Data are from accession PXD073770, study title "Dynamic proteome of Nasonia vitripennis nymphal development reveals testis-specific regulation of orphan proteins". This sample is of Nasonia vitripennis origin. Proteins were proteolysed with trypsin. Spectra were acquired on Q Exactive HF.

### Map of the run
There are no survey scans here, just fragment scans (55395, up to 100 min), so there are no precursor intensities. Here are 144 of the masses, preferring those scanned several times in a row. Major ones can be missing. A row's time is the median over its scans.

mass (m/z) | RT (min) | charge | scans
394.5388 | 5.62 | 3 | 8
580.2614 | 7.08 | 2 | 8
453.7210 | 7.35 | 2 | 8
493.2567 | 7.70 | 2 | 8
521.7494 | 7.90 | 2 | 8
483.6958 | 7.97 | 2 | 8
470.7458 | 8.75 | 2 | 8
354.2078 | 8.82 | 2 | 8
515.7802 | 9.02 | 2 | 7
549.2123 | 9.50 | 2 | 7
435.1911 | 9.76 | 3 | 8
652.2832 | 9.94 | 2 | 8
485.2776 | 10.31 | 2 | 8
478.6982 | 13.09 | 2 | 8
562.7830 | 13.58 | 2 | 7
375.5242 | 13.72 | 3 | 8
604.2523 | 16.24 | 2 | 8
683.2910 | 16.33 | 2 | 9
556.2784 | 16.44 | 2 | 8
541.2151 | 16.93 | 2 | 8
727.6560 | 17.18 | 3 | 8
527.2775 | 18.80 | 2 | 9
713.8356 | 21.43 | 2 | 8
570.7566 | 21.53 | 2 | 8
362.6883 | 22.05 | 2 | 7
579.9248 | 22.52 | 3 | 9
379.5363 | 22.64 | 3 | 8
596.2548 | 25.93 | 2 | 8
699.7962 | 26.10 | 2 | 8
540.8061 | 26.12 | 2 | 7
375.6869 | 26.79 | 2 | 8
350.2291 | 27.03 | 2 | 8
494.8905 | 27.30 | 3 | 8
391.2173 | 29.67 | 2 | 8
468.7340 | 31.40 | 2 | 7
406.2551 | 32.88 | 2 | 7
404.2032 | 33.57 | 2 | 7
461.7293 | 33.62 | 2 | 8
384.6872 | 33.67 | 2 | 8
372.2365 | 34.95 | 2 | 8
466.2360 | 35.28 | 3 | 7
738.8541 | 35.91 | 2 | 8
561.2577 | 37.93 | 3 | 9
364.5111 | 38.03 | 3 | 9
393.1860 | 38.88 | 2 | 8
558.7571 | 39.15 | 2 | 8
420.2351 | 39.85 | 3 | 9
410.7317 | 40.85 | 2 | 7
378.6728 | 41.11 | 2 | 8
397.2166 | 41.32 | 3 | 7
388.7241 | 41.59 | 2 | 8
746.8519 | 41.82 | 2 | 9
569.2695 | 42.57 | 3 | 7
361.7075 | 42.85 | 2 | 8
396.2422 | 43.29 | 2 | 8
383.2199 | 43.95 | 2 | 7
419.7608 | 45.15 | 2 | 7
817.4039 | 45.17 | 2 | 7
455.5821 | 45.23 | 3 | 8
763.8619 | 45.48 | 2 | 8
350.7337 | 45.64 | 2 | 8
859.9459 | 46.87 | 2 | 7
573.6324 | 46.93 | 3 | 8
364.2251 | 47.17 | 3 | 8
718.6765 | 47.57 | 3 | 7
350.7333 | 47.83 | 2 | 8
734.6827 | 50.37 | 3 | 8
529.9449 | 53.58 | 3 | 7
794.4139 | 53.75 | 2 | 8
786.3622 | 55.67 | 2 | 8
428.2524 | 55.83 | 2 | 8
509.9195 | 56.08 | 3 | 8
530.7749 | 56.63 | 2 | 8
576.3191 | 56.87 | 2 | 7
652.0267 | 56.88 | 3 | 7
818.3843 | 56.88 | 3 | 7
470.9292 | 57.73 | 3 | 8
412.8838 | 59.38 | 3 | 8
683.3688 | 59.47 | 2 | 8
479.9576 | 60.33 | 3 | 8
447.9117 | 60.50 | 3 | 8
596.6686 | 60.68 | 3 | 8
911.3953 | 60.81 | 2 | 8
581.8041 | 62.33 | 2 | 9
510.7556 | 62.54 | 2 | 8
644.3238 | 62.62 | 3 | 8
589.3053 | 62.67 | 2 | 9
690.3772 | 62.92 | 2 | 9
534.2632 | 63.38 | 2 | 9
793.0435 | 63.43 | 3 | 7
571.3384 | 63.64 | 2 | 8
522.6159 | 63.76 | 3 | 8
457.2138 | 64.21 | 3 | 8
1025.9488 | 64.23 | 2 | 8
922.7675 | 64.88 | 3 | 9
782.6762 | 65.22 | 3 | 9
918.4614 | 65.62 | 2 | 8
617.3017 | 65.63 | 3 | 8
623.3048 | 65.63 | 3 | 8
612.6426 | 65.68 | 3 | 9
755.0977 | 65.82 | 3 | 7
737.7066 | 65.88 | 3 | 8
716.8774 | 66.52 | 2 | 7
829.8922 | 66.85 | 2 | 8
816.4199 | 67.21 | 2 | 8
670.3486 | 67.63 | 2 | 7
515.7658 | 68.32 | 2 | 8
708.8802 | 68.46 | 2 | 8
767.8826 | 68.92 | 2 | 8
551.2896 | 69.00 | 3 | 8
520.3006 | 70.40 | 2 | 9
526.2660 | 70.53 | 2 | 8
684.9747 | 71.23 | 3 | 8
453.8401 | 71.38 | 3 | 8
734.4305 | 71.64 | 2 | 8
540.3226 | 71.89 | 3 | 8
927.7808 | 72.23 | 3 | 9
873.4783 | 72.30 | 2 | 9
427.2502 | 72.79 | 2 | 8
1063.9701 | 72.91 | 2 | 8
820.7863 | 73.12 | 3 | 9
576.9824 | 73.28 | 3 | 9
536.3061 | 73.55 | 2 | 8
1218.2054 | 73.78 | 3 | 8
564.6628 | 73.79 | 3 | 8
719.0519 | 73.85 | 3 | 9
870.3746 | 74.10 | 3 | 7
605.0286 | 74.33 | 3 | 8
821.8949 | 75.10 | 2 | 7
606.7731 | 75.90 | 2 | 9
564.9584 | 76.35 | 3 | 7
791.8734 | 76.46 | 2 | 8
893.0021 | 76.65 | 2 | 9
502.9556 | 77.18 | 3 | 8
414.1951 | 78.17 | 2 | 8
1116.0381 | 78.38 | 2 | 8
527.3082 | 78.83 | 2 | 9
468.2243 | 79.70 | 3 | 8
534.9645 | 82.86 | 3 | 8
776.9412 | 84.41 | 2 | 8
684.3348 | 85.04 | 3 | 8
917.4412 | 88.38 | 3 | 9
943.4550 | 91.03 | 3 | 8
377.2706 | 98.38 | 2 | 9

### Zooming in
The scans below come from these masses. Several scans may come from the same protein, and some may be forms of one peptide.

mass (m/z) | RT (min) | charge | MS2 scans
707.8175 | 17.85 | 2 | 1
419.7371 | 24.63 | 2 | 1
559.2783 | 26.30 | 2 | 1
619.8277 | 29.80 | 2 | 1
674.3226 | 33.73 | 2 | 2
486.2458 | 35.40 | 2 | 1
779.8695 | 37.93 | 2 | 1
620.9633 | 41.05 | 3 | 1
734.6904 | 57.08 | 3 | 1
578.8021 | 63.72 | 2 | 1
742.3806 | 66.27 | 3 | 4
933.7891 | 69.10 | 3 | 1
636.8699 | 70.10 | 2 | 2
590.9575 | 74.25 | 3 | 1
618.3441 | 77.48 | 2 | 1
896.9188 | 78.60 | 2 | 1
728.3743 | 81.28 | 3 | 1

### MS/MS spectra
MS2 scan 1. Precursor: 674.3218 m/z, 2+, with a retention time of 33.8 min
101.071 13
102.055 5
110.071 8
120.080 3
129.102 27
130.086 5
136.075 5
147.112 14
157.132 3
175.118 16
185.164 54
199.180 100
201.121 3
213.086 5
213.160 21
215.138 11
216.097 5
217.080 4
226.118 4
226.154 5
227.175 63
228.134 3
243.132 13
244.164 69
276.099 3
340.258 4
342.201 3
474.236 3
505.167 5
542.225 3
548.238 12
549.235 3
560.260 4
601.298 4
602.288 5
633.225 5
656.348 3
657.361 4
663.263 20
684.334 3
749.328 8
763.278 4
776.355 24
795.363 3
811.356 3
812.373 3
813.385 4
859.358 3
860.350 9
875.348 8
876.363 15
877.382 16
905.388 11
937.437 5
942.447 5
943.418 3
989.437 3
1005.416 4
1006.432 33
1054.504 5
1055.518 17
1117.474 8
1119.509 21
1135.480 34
Assignments: [(175.12, "y1+ +R"), (548.24, "y5+"), (663.26, "y6+ +D"), (776.36, "y7+ +L"), (905.39, "y8+ +E"), (1006.43, "y9+ +T"), (1135.48, "y10+ +E"), (213.16, "b2+ +LV"), (342.20, "b3+ +E"), (1117.47, "y10-H2O+"), (185.16, "a2+"), (102.06, "imm(E)")]
Rank 1: LVETELDSNGDR - 99%
Source protein: Lysophospholipid acyltransferase 5 (A0A7M7G6K0)

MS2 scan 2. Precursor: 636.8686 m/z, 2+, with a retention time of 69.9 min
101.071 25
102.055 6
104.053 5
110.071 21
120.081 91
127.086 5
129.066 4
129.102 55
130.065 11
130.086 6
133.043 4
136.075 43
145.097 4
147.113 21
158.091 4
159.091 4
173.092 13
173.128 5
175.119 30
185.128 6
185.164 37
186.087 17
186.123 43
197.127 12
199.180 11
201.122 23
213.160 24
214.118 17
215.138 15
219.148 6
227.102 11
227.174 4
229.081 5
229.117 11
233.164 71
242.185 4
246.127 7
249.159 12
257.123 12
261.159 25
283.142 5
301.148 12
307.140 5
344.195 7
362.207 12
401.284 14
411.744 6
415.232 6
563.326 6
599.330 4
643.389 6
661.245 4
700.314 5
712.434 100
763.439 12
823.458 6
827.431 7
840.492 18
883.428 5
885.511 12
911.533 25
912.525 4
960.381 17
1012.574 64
Assignments: [(175.12, "y1+ +R"), (401.28, "y3+ +LL"), (712.43, "y6+ +PVD"), (840.49, "y7+ +Q"), (911.53, "y8+ +A"), (1012.57, "y9+ +T"), (563.33, "y10++ +I"), (261.16, "b2+ +FI"), (362.21, "b3+ +T"), (158.09, "y1-NH3+"), (823.46, "y7-NH3+"), (411.74, "y7-H2O++"), (344.20, "b3-H2O+"), (415.23, "b4-H2O+"), (233.16, "a2+"), (145.10, "TA-CO internal"), (173.09, "TA internal"), (197.13, "PV internal"), (199.18, "LL-CO internal"), (201.12, "DL-CO internal"), (215.14, "IT internal"), (227.17, "LL internal"), (229.12, "DL internal"), (283.14, "TAQ-H2O internal"), (301.15, "TAQ internal"), (101.07, "imm(Q)"), (120.08, "imm(F)")]
Rank 1: FITAQPVDLLR - 50% / FITAQPVDLIR - 50%
Source protein: Carboxylesterase type B domain-containing protein (A0A7M7R0Q8)

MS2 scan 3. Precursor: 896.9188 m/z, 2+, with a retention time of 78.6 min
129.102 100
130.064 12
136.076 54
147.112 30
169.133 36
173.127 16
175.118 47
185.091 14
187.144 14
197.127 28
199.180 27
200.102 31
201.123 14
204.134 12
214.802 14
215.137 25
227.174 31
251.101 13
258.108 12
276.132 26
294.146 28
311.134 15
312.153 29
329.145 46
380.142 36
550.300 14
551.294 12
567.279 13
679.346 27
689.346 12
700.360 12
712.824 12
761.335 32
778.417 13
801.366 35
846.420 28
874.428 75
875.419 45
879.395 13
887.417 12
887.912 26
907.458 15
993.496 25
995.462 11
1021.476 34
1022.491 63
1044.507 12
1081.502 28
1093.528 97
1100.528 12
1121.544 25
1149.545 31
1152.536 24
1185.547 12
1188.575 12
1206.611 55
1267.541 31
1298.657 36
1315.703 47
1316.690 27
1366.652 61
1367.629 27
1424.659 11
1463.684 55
Assignments: [(147.11, "y1+ +K"), (567.28, "y5+"), (1081.50, "y9+"), (1152.54, "y10+ +A"), (1267.54, "y11+ +D"), (1366.65, "y12+ +V"), (1463.68, "y13+ +P"), (200.10, "b2+ +QA"), (329.15, "b3+ +E"), (129.10, "y1-H2O+"), (311.13, "b3-H2O+"), (879.40, "b8-H2O+"), (887.42, "precursor-H2O++"), (887.91, "precursor-NH3++")]
Rank 1: QAEPVDAWNDVFDASK isolated at M+1 - 99%
Source protein: a variant or close relative of Carboxylesterase type B domain-containing protein (A0A7M7R0Q8)

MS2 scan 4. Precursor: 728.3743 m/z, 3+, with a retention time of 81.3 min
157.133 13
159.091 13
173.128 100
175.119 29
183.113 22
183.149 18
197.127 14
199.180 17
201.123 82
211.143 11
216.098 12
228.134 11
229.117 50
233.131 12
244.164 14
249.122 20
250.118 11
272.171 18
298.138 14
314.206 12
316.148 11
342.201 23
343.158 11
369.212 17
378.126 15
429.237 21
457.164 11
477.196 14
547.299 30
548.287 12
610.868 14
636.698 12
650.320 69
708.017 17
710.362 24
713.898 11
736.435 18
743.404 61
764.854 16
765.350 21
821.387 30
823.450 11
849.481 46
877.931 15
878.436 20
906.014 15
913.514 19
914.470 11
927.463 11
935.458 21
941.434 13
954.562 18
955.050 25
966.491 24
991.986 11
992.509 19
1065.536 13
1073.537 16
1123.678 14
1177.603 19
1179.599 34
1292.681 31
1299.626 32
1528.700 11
Assignments: [(175.12, "y1+ +R"), (743.40, "y6+"), (913.51, "y8+ +GL"), (1073.54, "y9+ +C[+57.0215]"), (1299.63, "y11+ +PE"), (650.32, "y11++"), (1528.70, "y13+ +ND"), (764.85, "y13++"), (821.39, "y14++ +I"), (877.93, "y15++ +I"), (935.46, "y16++ +D"), (991.99, "y17++ +L"), (201.12, "b2+ +SI"), (314.21, "b3+ +L"), (429.24, "b4+ +D"), (183.11, "b2-H2O+"), (173.13, "a2+"), (183.15, "LP-CO internal"), (211.14, "LP internal"), (228.13, "IN internal"), (229.12, "LD internal"), (342.20, "ILD internal"), (343.16, "IND internal"), (765.35, "y13++ isotope"), (878.44, "y15++ isotope")]
Rank 1: SILDIINDPEC[+57.0215]GLPDDKLR - 99%
Source protein: Protein sly1 homolog (A0A7M7PYG7)

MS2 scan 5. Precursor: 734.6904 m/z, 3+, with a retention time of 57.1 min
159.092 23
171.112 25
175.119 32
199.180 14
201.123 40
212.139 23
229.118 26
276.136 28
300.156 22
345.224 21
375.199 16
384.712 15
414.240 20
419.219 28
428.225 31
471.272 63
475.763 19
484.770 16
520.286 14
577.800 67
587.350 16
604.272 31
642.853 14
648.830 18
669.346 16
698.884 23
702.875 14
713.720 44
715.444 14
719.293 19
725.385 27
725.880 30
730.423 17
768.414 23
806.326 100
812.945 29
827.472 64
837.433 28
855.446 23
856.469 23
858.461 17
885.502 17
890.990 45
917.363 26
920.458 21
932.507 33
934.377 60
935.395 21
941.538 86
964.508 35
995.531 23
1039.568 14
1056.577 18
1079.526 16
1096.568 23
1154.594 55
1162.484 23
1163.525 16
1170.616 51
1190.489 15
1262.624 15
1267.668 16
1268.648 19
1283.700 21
Assignments: [(175.12, "y1+ +R"), (375.20, "y3+ +AE"), (604.27, "y5+ +ND"), (719.29, "y6+ +D"), (806.33, "y7+ +S"), (934.38, "y8+ +Q"), (669.35, "b5+"), (768.41, "b6+ +V"), (384.71, "b6++"), (855.45, "b7+ +S"), (428.23, "b7++"), (484.77, "b8++ +L"), (1039.57, "b9+ +A"), (520.29, "b9++"), (1154.59, "b10+ +D"), (577.80, "b10++"), (1267.67, "b11+ +L"), (917.36, "y8-NH3+"), (837.43, "b7-H2O+"), (419.22, "b7-H2O++"), (475.76, "b8-H2O++"), (300.16, "LAD internal")]
Rank 1: HRVFEVSLADLQSDNDAER isolated at M+1 - 90%
Source protein: Small ribosomal subunit protein eS1 (100115751, A0A7M7LJ09)

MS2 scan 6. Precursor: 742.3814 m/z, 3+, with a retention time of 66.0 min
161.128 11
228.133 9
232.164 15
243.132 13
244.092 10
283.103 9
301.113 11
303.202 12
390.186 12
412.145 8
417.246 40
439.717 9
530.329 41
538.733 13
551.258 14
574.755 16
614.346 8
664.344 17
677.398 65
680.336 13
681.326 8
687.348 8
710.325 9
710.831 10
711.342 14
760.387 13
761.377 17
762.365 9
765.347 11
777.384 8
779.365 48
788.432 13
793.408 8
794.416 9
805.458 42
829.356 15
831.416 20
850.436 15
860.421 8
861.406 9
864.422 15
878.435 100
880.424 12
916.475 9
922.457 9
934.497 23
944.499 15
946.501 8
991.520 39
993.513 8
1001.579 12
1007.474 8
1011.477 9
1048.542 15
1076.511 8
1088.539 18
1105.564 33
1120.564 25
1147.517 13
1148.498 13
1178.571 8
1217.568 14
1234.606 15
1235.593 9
Assignments: nothing assigned
Rank 1: none found

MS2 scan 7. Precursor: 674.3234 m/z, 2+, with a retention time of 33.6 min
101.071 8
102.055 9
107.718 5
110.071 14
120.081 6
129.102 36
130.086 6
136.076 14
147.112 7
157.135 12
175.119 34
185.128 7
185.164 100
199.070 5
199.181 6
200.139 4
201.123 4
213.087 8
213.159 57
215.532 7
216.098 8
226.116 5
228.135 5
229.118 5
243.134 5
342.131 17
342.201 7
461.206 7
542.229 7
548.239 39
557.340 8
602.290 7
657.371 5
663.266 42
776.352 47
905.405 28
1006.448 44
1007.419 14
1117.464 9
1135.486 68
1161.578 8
Same precursor as scan 1 and at about the same time. Recurring here: that scan's b3+, y1+, y5+, y6+, y7+, y8+, y9+ and y10+.
Assignments: [(175.12, "y1+ +R"), (461.21, "y4+ +NGD"), (548.24, "y5+ +S"), (663.27, "y6+ +D"), (776.35, "y7+ +L"), (905.41, "y8+ +E"), (1006.45, "y9+ +T"), (1135.49, "y10+ +E"), (213.16, "b2+ +LV"), (342.20, "b3+ +E"), (1117.46, "y10-H2O+"), (185.16, "a2+"), (201.12, "VE-CO internal"), (229.12, "VE internal"), (243.13, "EL internal"), (102.06, "imm(E)")]
Rank 1: LVETELDSNGDR - 99%
Source protein: Lysophospholipid acyltransferase 5 (A0A7M7G6K0)

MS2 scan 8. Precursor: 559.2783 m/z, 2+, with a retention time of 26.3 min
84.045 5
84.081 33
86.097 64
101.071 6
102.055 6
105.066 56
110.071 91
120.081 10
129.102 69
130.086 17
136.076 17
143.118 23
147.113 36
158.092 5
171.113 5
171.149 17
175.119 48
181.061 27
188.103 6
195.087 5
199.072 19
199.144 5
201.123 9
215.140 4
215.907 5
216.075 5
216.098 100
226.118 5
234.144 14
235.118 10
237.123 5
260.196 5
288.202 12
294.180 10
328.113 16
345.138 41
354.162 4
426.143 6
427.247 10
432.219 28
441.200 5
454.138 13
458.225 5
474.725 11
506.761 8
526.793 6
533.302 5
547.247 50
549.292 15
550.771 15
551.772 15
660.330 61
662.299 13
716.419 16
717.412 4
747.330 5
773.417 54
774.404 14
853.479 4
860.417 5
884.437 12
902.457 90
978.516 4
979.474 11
Assignments: [(175.12, "y1+ +R"), (432.22, "y3+ +QE"), (547.25, "y4+ +D"), (660.33, "y5+ +I"), (773.42, "y6+ +L"), (902.46, "y7+ +E"), (216.10, "b2+ +SQ"), (345.14, "b3+ +E"), (458.23, "b4+ +L"), (158.09, "y1-NH3+"), (884.44, "y7-H2O+"), (506.76, "y8-H2O++"), (199.07, "b2-NH3+"), (328.11, "b3-NH3+"), (441.20, "b4-NH3+"), (188.10, "a2+"), (84.05, "imm(E-H2O)"), (86.10, "imm(L/I)"), (101.07, "imm(Q)"), (102.06, "imm(E)")]
Rank 1: SQELIDQER - 99%
Source protein: Cytochrome b-c1 complex subunit Rieske, mitochondrial (100115558, A0A7M7QD55)

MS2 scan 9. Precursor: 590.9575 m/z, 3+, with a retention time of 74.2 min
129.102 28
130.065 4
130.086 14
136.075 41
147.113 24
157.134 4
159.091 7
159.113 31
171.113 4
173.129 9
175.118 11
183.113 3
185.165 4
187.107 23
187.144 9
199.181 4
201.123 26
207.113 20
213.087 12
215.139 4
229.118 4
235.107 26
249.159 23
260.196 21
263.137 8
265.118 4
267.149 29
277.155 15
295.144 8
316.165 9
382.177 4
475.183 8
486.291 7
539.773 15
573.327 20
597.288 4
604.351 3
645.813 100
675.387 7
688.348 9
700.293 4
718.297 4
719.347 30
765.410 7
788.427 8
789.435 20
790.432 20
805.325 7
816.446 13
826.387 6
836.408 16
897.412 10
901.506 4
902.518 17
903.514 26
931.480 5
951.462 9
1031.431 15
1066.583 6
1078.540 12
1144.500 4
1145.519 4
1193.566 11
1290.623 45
Assignments: nothing assigned
Rank 1: not identified

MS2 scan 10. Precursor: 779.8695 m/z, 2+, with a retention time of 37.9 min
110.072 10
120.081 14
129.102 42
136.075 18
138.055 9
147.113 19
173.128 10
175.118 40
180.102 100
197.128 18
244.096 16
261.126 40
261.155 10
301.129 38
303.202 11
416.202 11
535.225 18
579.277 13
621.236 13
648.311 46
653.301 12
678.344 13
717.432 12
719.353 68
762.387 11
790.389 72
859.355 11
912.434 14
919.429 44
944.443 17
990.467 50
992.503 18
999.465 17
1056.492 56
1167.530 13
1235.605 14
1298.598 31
Assignments: [(147.11, "y1+ +K"), (303.20, "y3+ +GV"), (579.28, "y5+ +M[+15.9949]E"), (678.34, "y6+ +V"), (912.43, "y8+ +SF"), (999.47, "y9+ +S"), (1056.49, "y10+ +G"), (1298.60, "y12+ +NQ"), (261.13, "b2+ +LM[+15.9949]"), (129.10, "y1-H2O+"), (992.50, "y10-CH4SO+"), (1167.53, "y11-NH3+"), (197.13, "b2-CH4SO+"), (120.08, "imm(F)")]
Rank 1: LM[+15.9949]NQGSSFVM[+15.9949]EGVK - 99%
Source protein: Protein sly1 homolog (A0A7M7PYG7)
Another precursor seems to contribute: VC[+57.0215]RPAC[+57.0215]DEDSC[+57.0215]AEAAIC[+57.0215]EAR/3 at m/z 780.65, with y1+ 175.12, b3+ 416.20, y4+ 535.23, y5+ 648.31, b7+ 859.36, y8+ 919.43, y9+ 990.47

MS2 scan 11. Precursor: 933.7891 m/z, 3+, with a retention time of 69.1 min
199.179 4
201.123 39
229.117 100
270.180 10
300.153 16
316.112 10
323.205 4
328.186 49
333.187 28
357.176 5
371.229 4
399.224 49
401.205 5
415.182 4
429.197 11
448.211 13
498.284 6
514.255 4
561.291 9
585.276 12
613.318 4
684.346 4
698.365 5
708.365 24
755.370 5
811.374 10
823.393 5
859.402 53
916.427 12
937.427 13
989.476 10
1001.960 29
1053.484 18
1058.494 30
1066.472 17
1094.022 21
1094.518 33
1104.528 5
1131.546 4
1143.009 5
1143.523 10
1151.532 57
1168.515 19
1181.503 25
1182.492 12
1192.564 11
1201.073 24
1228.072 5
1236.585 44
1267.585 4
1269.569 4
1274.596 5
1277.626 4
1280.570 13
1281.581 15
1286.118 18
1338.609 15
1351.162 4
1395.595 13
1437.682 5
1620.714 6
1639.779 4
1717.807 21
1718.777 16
Assignments: [(333.19, "y3+ +ASR"), (448.21, "y4+ +D"), (561.29, "y5+ +I"), (708.37, "y6+ +F"), (823.39, "y7+ +D"), (937.43, "y8+ +N"), (1066.47, "y9+ +E"), (1181.50, "y10+ +D"), (1280.57, "y11+ +V"), (1395.60, "y12+ +D"), (1717.81, "y15+ +PPK"), (859.40, "y15++"), (916.43, "y16++ +N"), (1001.96, "y18++ +GN"), (1058.49, "y19++ +L"), (1094.02, "y20++ +A"), (1151.53, "y21++ +D"), (1201.07, "y22++ +V"), (1236.59, "y23++ +A"), (1286.12, "y24++ +V"), (229.12, "b2+ +VE"), (328.19, "b3+ +V"), (399.22, "b4+ +A"), (498.28, "b5+ +V"), (613.32, "b6+ +D"), (684.35, "b7+ +A"), (1143.01, "y21-NH3++"), (1192.56, "y22-NH3++"), (1228.07, "y23-NH3++"), (1277.63, "y24-NH3++"), (201.12, "a2+"), (371.23, "a4+"), (270.18, "VAV internal"), (300.15, "EVA internal"), (323.21, "PPK internal"), (357.18, "AVDA internal"), (1094.52, "y20++ isotope"), (1281.58, "y11+ isotope")]
Rank 1: VEVAVDALGNNPPKDVDENDFIDASR - 99%
Source protein: Catenin alpha (A0A7M7QLP1)

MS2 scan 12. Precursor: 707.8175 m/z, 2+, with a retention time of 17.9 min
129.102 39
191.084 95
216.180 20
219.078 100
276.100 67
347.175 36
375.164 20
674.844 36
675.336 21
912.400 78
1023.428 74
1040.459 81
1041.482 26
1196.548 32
Assignments: [(912.40, "y9+"), (1040.46, "y10+ +Q"), (1196.55, "y12+ +GV"), (219.08, "b2+ +M[+15.9949]A"), (276.10, "b3+ +G"), (375.16, "b4+ +V"), (129.10, "y1-H2O+"), (1023.43, "y10-NH3+"), (191.08, "a2+"), (347.18, "a4+")]
Rank 1: M[+15.9949]AGVQNSYEGGGTK - 90%
Source protein: Protein sly1 homolog (A0A7M7PYG7)

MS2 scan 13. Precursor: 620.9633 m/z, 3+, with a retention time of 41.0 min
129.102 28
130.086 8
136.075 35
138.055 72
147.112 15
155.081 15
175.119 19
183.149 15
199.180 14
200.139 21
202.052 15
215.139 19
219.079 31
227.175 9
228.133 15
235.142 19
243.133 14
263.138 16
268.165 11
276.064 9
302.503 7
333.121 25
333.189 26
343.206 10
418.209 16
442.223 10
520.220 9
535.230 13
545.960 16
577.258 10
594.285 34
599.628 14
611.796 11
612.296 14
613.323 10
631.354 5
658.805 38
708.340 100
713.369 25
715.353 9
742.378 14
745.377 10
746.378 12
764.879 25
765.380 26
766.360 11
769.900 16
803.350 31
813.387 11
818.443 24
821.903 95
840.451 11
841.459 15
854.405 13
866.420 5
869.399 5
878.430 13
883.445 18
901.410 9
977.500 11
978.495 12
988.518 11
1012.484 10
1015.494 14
Assignments: [(175.12, "y1+ +R"), (333.19, "y3+ +SA"), (577.26, "y5+ +ED"), (803.35, "y7+ +PE"), (594.29, "y10++ +LRD"), (658.81, "y11++ +E"), (708.34, "y12++ +V"), (764.88, "y13++ +I"), (821.90, "y14++ +N"), (219.08, "b2+ +AM[+15.9949]"), (333.12, "b3+ +N"), (813.39, "y14-NH3++"), (155.08, "b2-CH4SO+"), (599.63, "precursor-CH4SO+++"), (765.38, "y13++ isotope")]
Rank 1: AM[+15.9949]NIVELRDPEEDSAR - 99%
Source protein: Cytochrome b-c1 complex subunit Rieske, mitochondrial (100115558, A0A7M7QD55)

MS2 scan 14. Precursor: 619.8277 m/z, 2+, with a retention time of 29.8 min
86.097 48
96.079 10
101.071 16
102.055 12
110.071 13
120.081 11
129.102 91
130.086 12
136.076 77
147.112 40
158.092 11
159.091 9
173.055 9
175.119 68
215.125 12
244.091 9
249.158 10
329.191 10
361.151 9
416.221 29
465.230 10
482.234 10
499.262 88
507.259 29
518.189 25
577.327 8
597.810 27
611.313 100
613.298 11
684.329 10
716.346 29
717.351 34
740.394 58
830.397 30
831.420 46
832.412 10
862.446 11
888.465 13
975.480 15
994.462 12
Assignments: [(175.12, "y1+ +R"), (577.33, "y5+"), (740.39, "y6+ +Y"), (499.26, "b4+"), (862.45, "b7+ +YSL"), (158.09, "y1-NH3+"), (482.23, "b4-NH3+"), (611.31, "precursor-NH3++"), (86.10, "imm(L/I)"), (136.08, "imm(Y)")]
Rank 1: RLNDYSLTTR - 90%
Source protein: Cytochrome c oxidase subunit 5A, mitochondrial (100114682, A0A7M6W8F7)
Another precursor seems to contribute: GDAYNGGC[+57.0215]LGPR/2 at m/z 618.77, with b2+ 173.06, b3+ 244.09, y3+ 329.19, y7+ 716.35, y8+ 830.40

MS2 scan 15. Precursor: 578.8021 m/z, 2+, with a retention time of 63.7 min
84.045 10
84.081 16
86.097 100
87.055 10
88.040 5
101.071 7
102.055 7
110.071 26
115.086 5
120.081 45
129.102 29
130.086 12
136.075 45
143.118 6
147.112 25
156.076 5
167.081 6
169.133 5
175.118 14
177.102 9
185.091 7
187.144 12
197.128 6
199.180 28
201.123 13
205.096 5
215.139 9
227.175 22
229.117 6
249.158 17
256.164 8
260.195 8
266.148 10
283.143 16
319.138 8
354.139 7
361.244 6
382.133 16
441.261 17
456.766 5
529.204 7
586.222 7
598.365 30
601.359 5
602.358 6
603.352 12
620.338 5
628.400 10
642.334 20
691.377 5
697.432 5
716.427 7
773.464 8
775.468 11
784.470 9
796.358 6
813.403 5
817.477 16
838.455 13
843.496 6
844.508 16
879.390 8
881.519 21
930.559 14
Assignments: [(147.11, "y1+ +K"), (260.20, "y2+ +L"), (361.24, "y3+ +T"), (628.40, "y6+ +GPI"), (775.47, "y7+ +F"), (456.77, "y8++ +H"), (382.13, "b3+ +[+42.0106]-SDH"), (529.20, "b4+ +F"), (586.22, "b5+ +G"), (796.36, "b7+ +PI"), (129.10, "y1-H2O+"), (130.09, "y1-NH3+"), (879.39, "b8-H2O+"), (102.06, "a1+"), (354.14, "a3+"), (84.08, "imm(K-NH3)"), (86.10, "imm(L/I)"), (88.04, "imm(D)"), (110.07, "imm(H)"), (120.08, "imm(F)")]
Rank 1: [+42.0106]-SDHFGPITLK - 99%
Source protein: Catenin alpha (A0A7M7QLP1)

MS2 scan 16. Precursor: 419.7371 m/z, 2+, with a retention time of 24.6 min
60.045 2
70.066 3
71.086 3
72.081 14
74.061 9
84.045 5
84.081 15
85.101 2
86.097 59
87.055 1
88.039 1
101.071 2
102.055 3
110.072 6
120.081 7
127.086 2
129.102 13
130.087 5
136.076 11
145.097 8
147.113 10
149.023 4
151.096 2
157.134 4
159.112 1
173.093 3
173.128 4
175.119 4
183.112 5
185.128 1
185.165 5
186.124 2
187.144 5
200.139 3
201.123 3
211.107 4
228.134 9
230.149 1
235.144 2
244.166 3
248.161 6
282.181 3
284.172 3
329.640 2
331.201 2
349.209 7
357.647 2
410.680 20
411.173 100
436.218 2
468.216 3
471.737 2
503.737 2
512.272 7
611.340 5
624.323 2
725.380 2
Assignments: [(147.11, "y1+ +K"), (248.16, "y2+ +T"), (349.21, "y3+ +T"), (512.27, "y4+ +Y"), (611.34, "y5+ +V"), (725.38, "y6+ +N"), (228.13, "b2+ +LN"), (129.10, "y1-H2O+"), (130.09, "y1-NH3+"), (230.15, "y2-H2O+"), (331.20, "y3-H2O+"), (211.11, "b2-NH3+"), (200.14, "a2+"), (72.08, "imm(V)"), (74.06, "imm(T)"), (84.08, "imm(K-NH3)"), (86.10, "imm(L/I)"), (87.06, "imm(N)"), (136.08, "imm(Y)")]
Rank 1: LNVYTTK - 99%
Source protein: Carboxylesterase type B domain-containing protein (A0A7M7R0Q8)

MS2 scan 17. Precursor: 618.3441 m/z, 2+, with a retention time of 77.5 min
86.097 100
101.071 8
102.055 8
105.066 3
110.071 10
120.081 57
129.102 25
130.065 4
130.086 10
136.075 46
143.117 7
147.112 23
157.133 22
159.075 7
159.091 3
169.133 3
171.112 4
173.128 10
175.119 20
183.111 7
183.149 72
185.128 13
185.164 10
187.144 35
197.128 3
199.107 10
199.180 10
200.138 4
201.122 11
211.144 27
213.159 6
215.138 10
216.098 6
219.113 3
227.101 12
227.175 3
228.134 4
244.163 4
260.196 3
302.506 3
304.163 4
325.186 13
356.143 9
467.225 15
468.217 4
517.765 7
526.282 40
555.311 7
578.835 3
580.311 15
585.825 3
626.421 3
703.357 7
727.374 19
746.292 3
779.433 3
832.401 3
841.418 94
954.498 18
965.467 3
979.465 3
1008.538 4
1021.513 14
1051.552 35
Assignments: [(175.12, "y1+ +R"), (304.16, "y2+ +E"), (467.23, "y3+ +Y"), (580.31, "y4+ +L"), (727.37, "y5+ +F"), (841.42, "y6+ +N"), (954.50, "y7+ +I"), (1051.55, "y8+ +P"), (526.28, "y8++"), (185.13, "b2+ +LA"), (517.77, "y8-NH3++"), (157.13, "a2+"), (183.15, "PI-CO internal"), (200.14, "IN-CO internal"), (211.14, "PI internal"), (228.13, "IN internal"), (325.19, "PIN internal"), (86.10, "imm(L/I)"), (102.06, "imm(E)"), (120.08, "imm(F)"), (136.08, "imm(Y)")]
Rank 1: LAPINFLYER - 99%
Source protein: Carboxylesterase type B domain-containing protein (A0A7M7R0Q8)

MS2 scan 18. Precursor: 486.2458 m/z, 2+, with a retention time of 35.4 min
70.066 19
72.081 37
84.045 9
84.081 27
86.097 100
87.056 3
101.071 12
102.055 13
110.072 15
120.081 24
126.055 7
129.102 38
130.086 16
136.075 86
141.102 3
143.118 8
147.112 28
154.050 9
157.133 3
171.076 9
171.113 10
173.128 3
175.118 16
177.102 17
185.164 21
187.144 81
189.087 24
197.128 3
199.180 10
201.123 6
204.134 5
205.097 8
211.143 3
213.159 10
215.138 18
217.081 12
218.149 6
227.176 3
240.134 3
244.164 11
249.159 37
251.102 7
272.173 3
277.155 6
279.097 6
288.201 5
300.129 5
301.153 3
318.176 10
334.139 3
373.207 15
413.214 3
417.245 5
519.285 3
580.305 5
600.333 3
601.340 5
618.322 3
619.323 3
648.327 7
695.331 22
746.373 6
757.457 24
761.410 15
Assignments: [(147.11, "y1+ +K"), (204.13, "y2+ +G"), (318.18, "y3+ +N"), (417.25, "y4+ +V"), (580.31, "y5+ +Y"), (695.33, "y6+ +D"), (277.16, "b2+ +YL"), (129.10, "y1-H2O+"), (130.09, "y1-NH3+"), (301.15, "y3-NH3+"), (249.16, "a2+"), (72.08, "imm(V)"), (84.08, "imm(K-NH3)"), (86.10, "imm(L/I)"), (87.06, "imm(N)"), (136.08, "imm(Y)")]
Rank 1: YLDYVNGK - 99%
Source protein: Lysophospholipid acyltransferase 5 (A0A7M7G6K0)

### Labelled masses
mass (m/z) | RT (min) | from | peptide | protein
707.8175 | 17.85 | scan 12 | M[+15.9949]AGVQNSYEGGGTK | Protein sly1 homolog (A0A7M7PYG7)
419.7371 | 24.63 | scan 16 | LNVYTTK | Carboxylesterase type B domain-containing protein (A0A7M7R0Q8)
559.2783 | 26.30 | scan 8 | SQELIDQER | Cytochrome b-c1 complex subunit Rieske, mitochondrial (A0A7M7QD55)
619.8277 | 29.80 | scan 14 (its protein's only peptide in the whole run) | RLNDYSLTTR | Cytochrome c oxidase subunit 5A, mitochondrial (A0A7M6W8F7) (rests on one peptide)
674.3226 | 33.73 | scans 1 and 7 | LVETELDSNGDR | Lysophospholipid acyltransferase 5 (A0A7M7G6K0)
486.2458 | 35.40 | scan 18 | YLDYVNGK | Lysophospholipid acyltransferase 5 (A0A7M7G6K0)
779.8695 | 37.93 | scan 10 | LM[+15.9949]NQGSSFVM[+15.9949]EGVK | Protein sly1 homolog (A0A7M7PYG7)
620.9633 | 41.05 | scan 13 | AM[+15.9949]NIVELRDPEEDSAR | Cytochrome b-c1 complex subunit Rieske, mitochondrial (A0A7M7QD55)
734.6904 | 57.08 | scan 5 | HRVFEVSLADLQSDNDAER isolated at M+1 | Small ribosomal subunit protein eS1 (A0A7M7LJ09)
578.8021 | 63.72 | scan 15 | [+42.0106]-SDHFGPITLK | Catenin alpha (A0A7M7QLP1)
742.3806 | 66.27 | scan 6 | unknown | -
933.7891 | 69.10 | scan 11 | VEVAVDALGNNPPKDVDENDFIDASR | Catenin alpha (A0A7M7QLP1)
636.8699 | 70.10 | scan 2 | FITAQPVDLLR (I or L uncertain) | Carboxylesterase type B domain-containing protein (A0A7M7R0Q8)
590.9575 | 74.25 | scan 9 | unknown | -
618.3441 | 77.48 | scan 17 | LAPINFLYER | Carboxylesterase type B domain-containing protein (A0A7M7R0Q8)
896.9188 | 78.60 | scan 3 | QAEPVDAWNDVFDASK isolated at M+1 | a variant or close relative of Carboxylesterase type B domain-containing protein (A0A7M7R0Q8)
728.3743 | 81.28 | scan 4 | SILDIINDPEC[+57.0215]GLPDDKLR | Protein sly1 homolog (A0A7M7PYG7)

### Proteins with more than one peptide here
- Scans 1, 7 and 18: 2 peptides of Lysophospholipid acyltransferase 5 (A0A7M7G6K0). These scans cover residues 191-210 of its 471 residues.
- Scans 2, 3, 16 and 17: 4 peptides of Carboxylesterase type B domain-containing protein (A0A7M7R0Q8) or of its close relatives.
- Scans 4, 10 and 12: 3 peptides of Protein sly1 homolog (A0A7M7PYG7). These scans cover residues 423-441, 486-499 and 507-520 of its 631 residues.
- Scans 8 and 13: 2 peptides of Cytochrome b-c1 complex subunit Rieske, mitochondrial (100115558, A0A7M7QD55). These scans cover residues 145-169 of its 240 residues.
- Scans 11 and 15: 2 peptides of Catenin alpha (A0A7M7QLP1). These scans cover residues 2-11 and 587-612 of its 910 residues.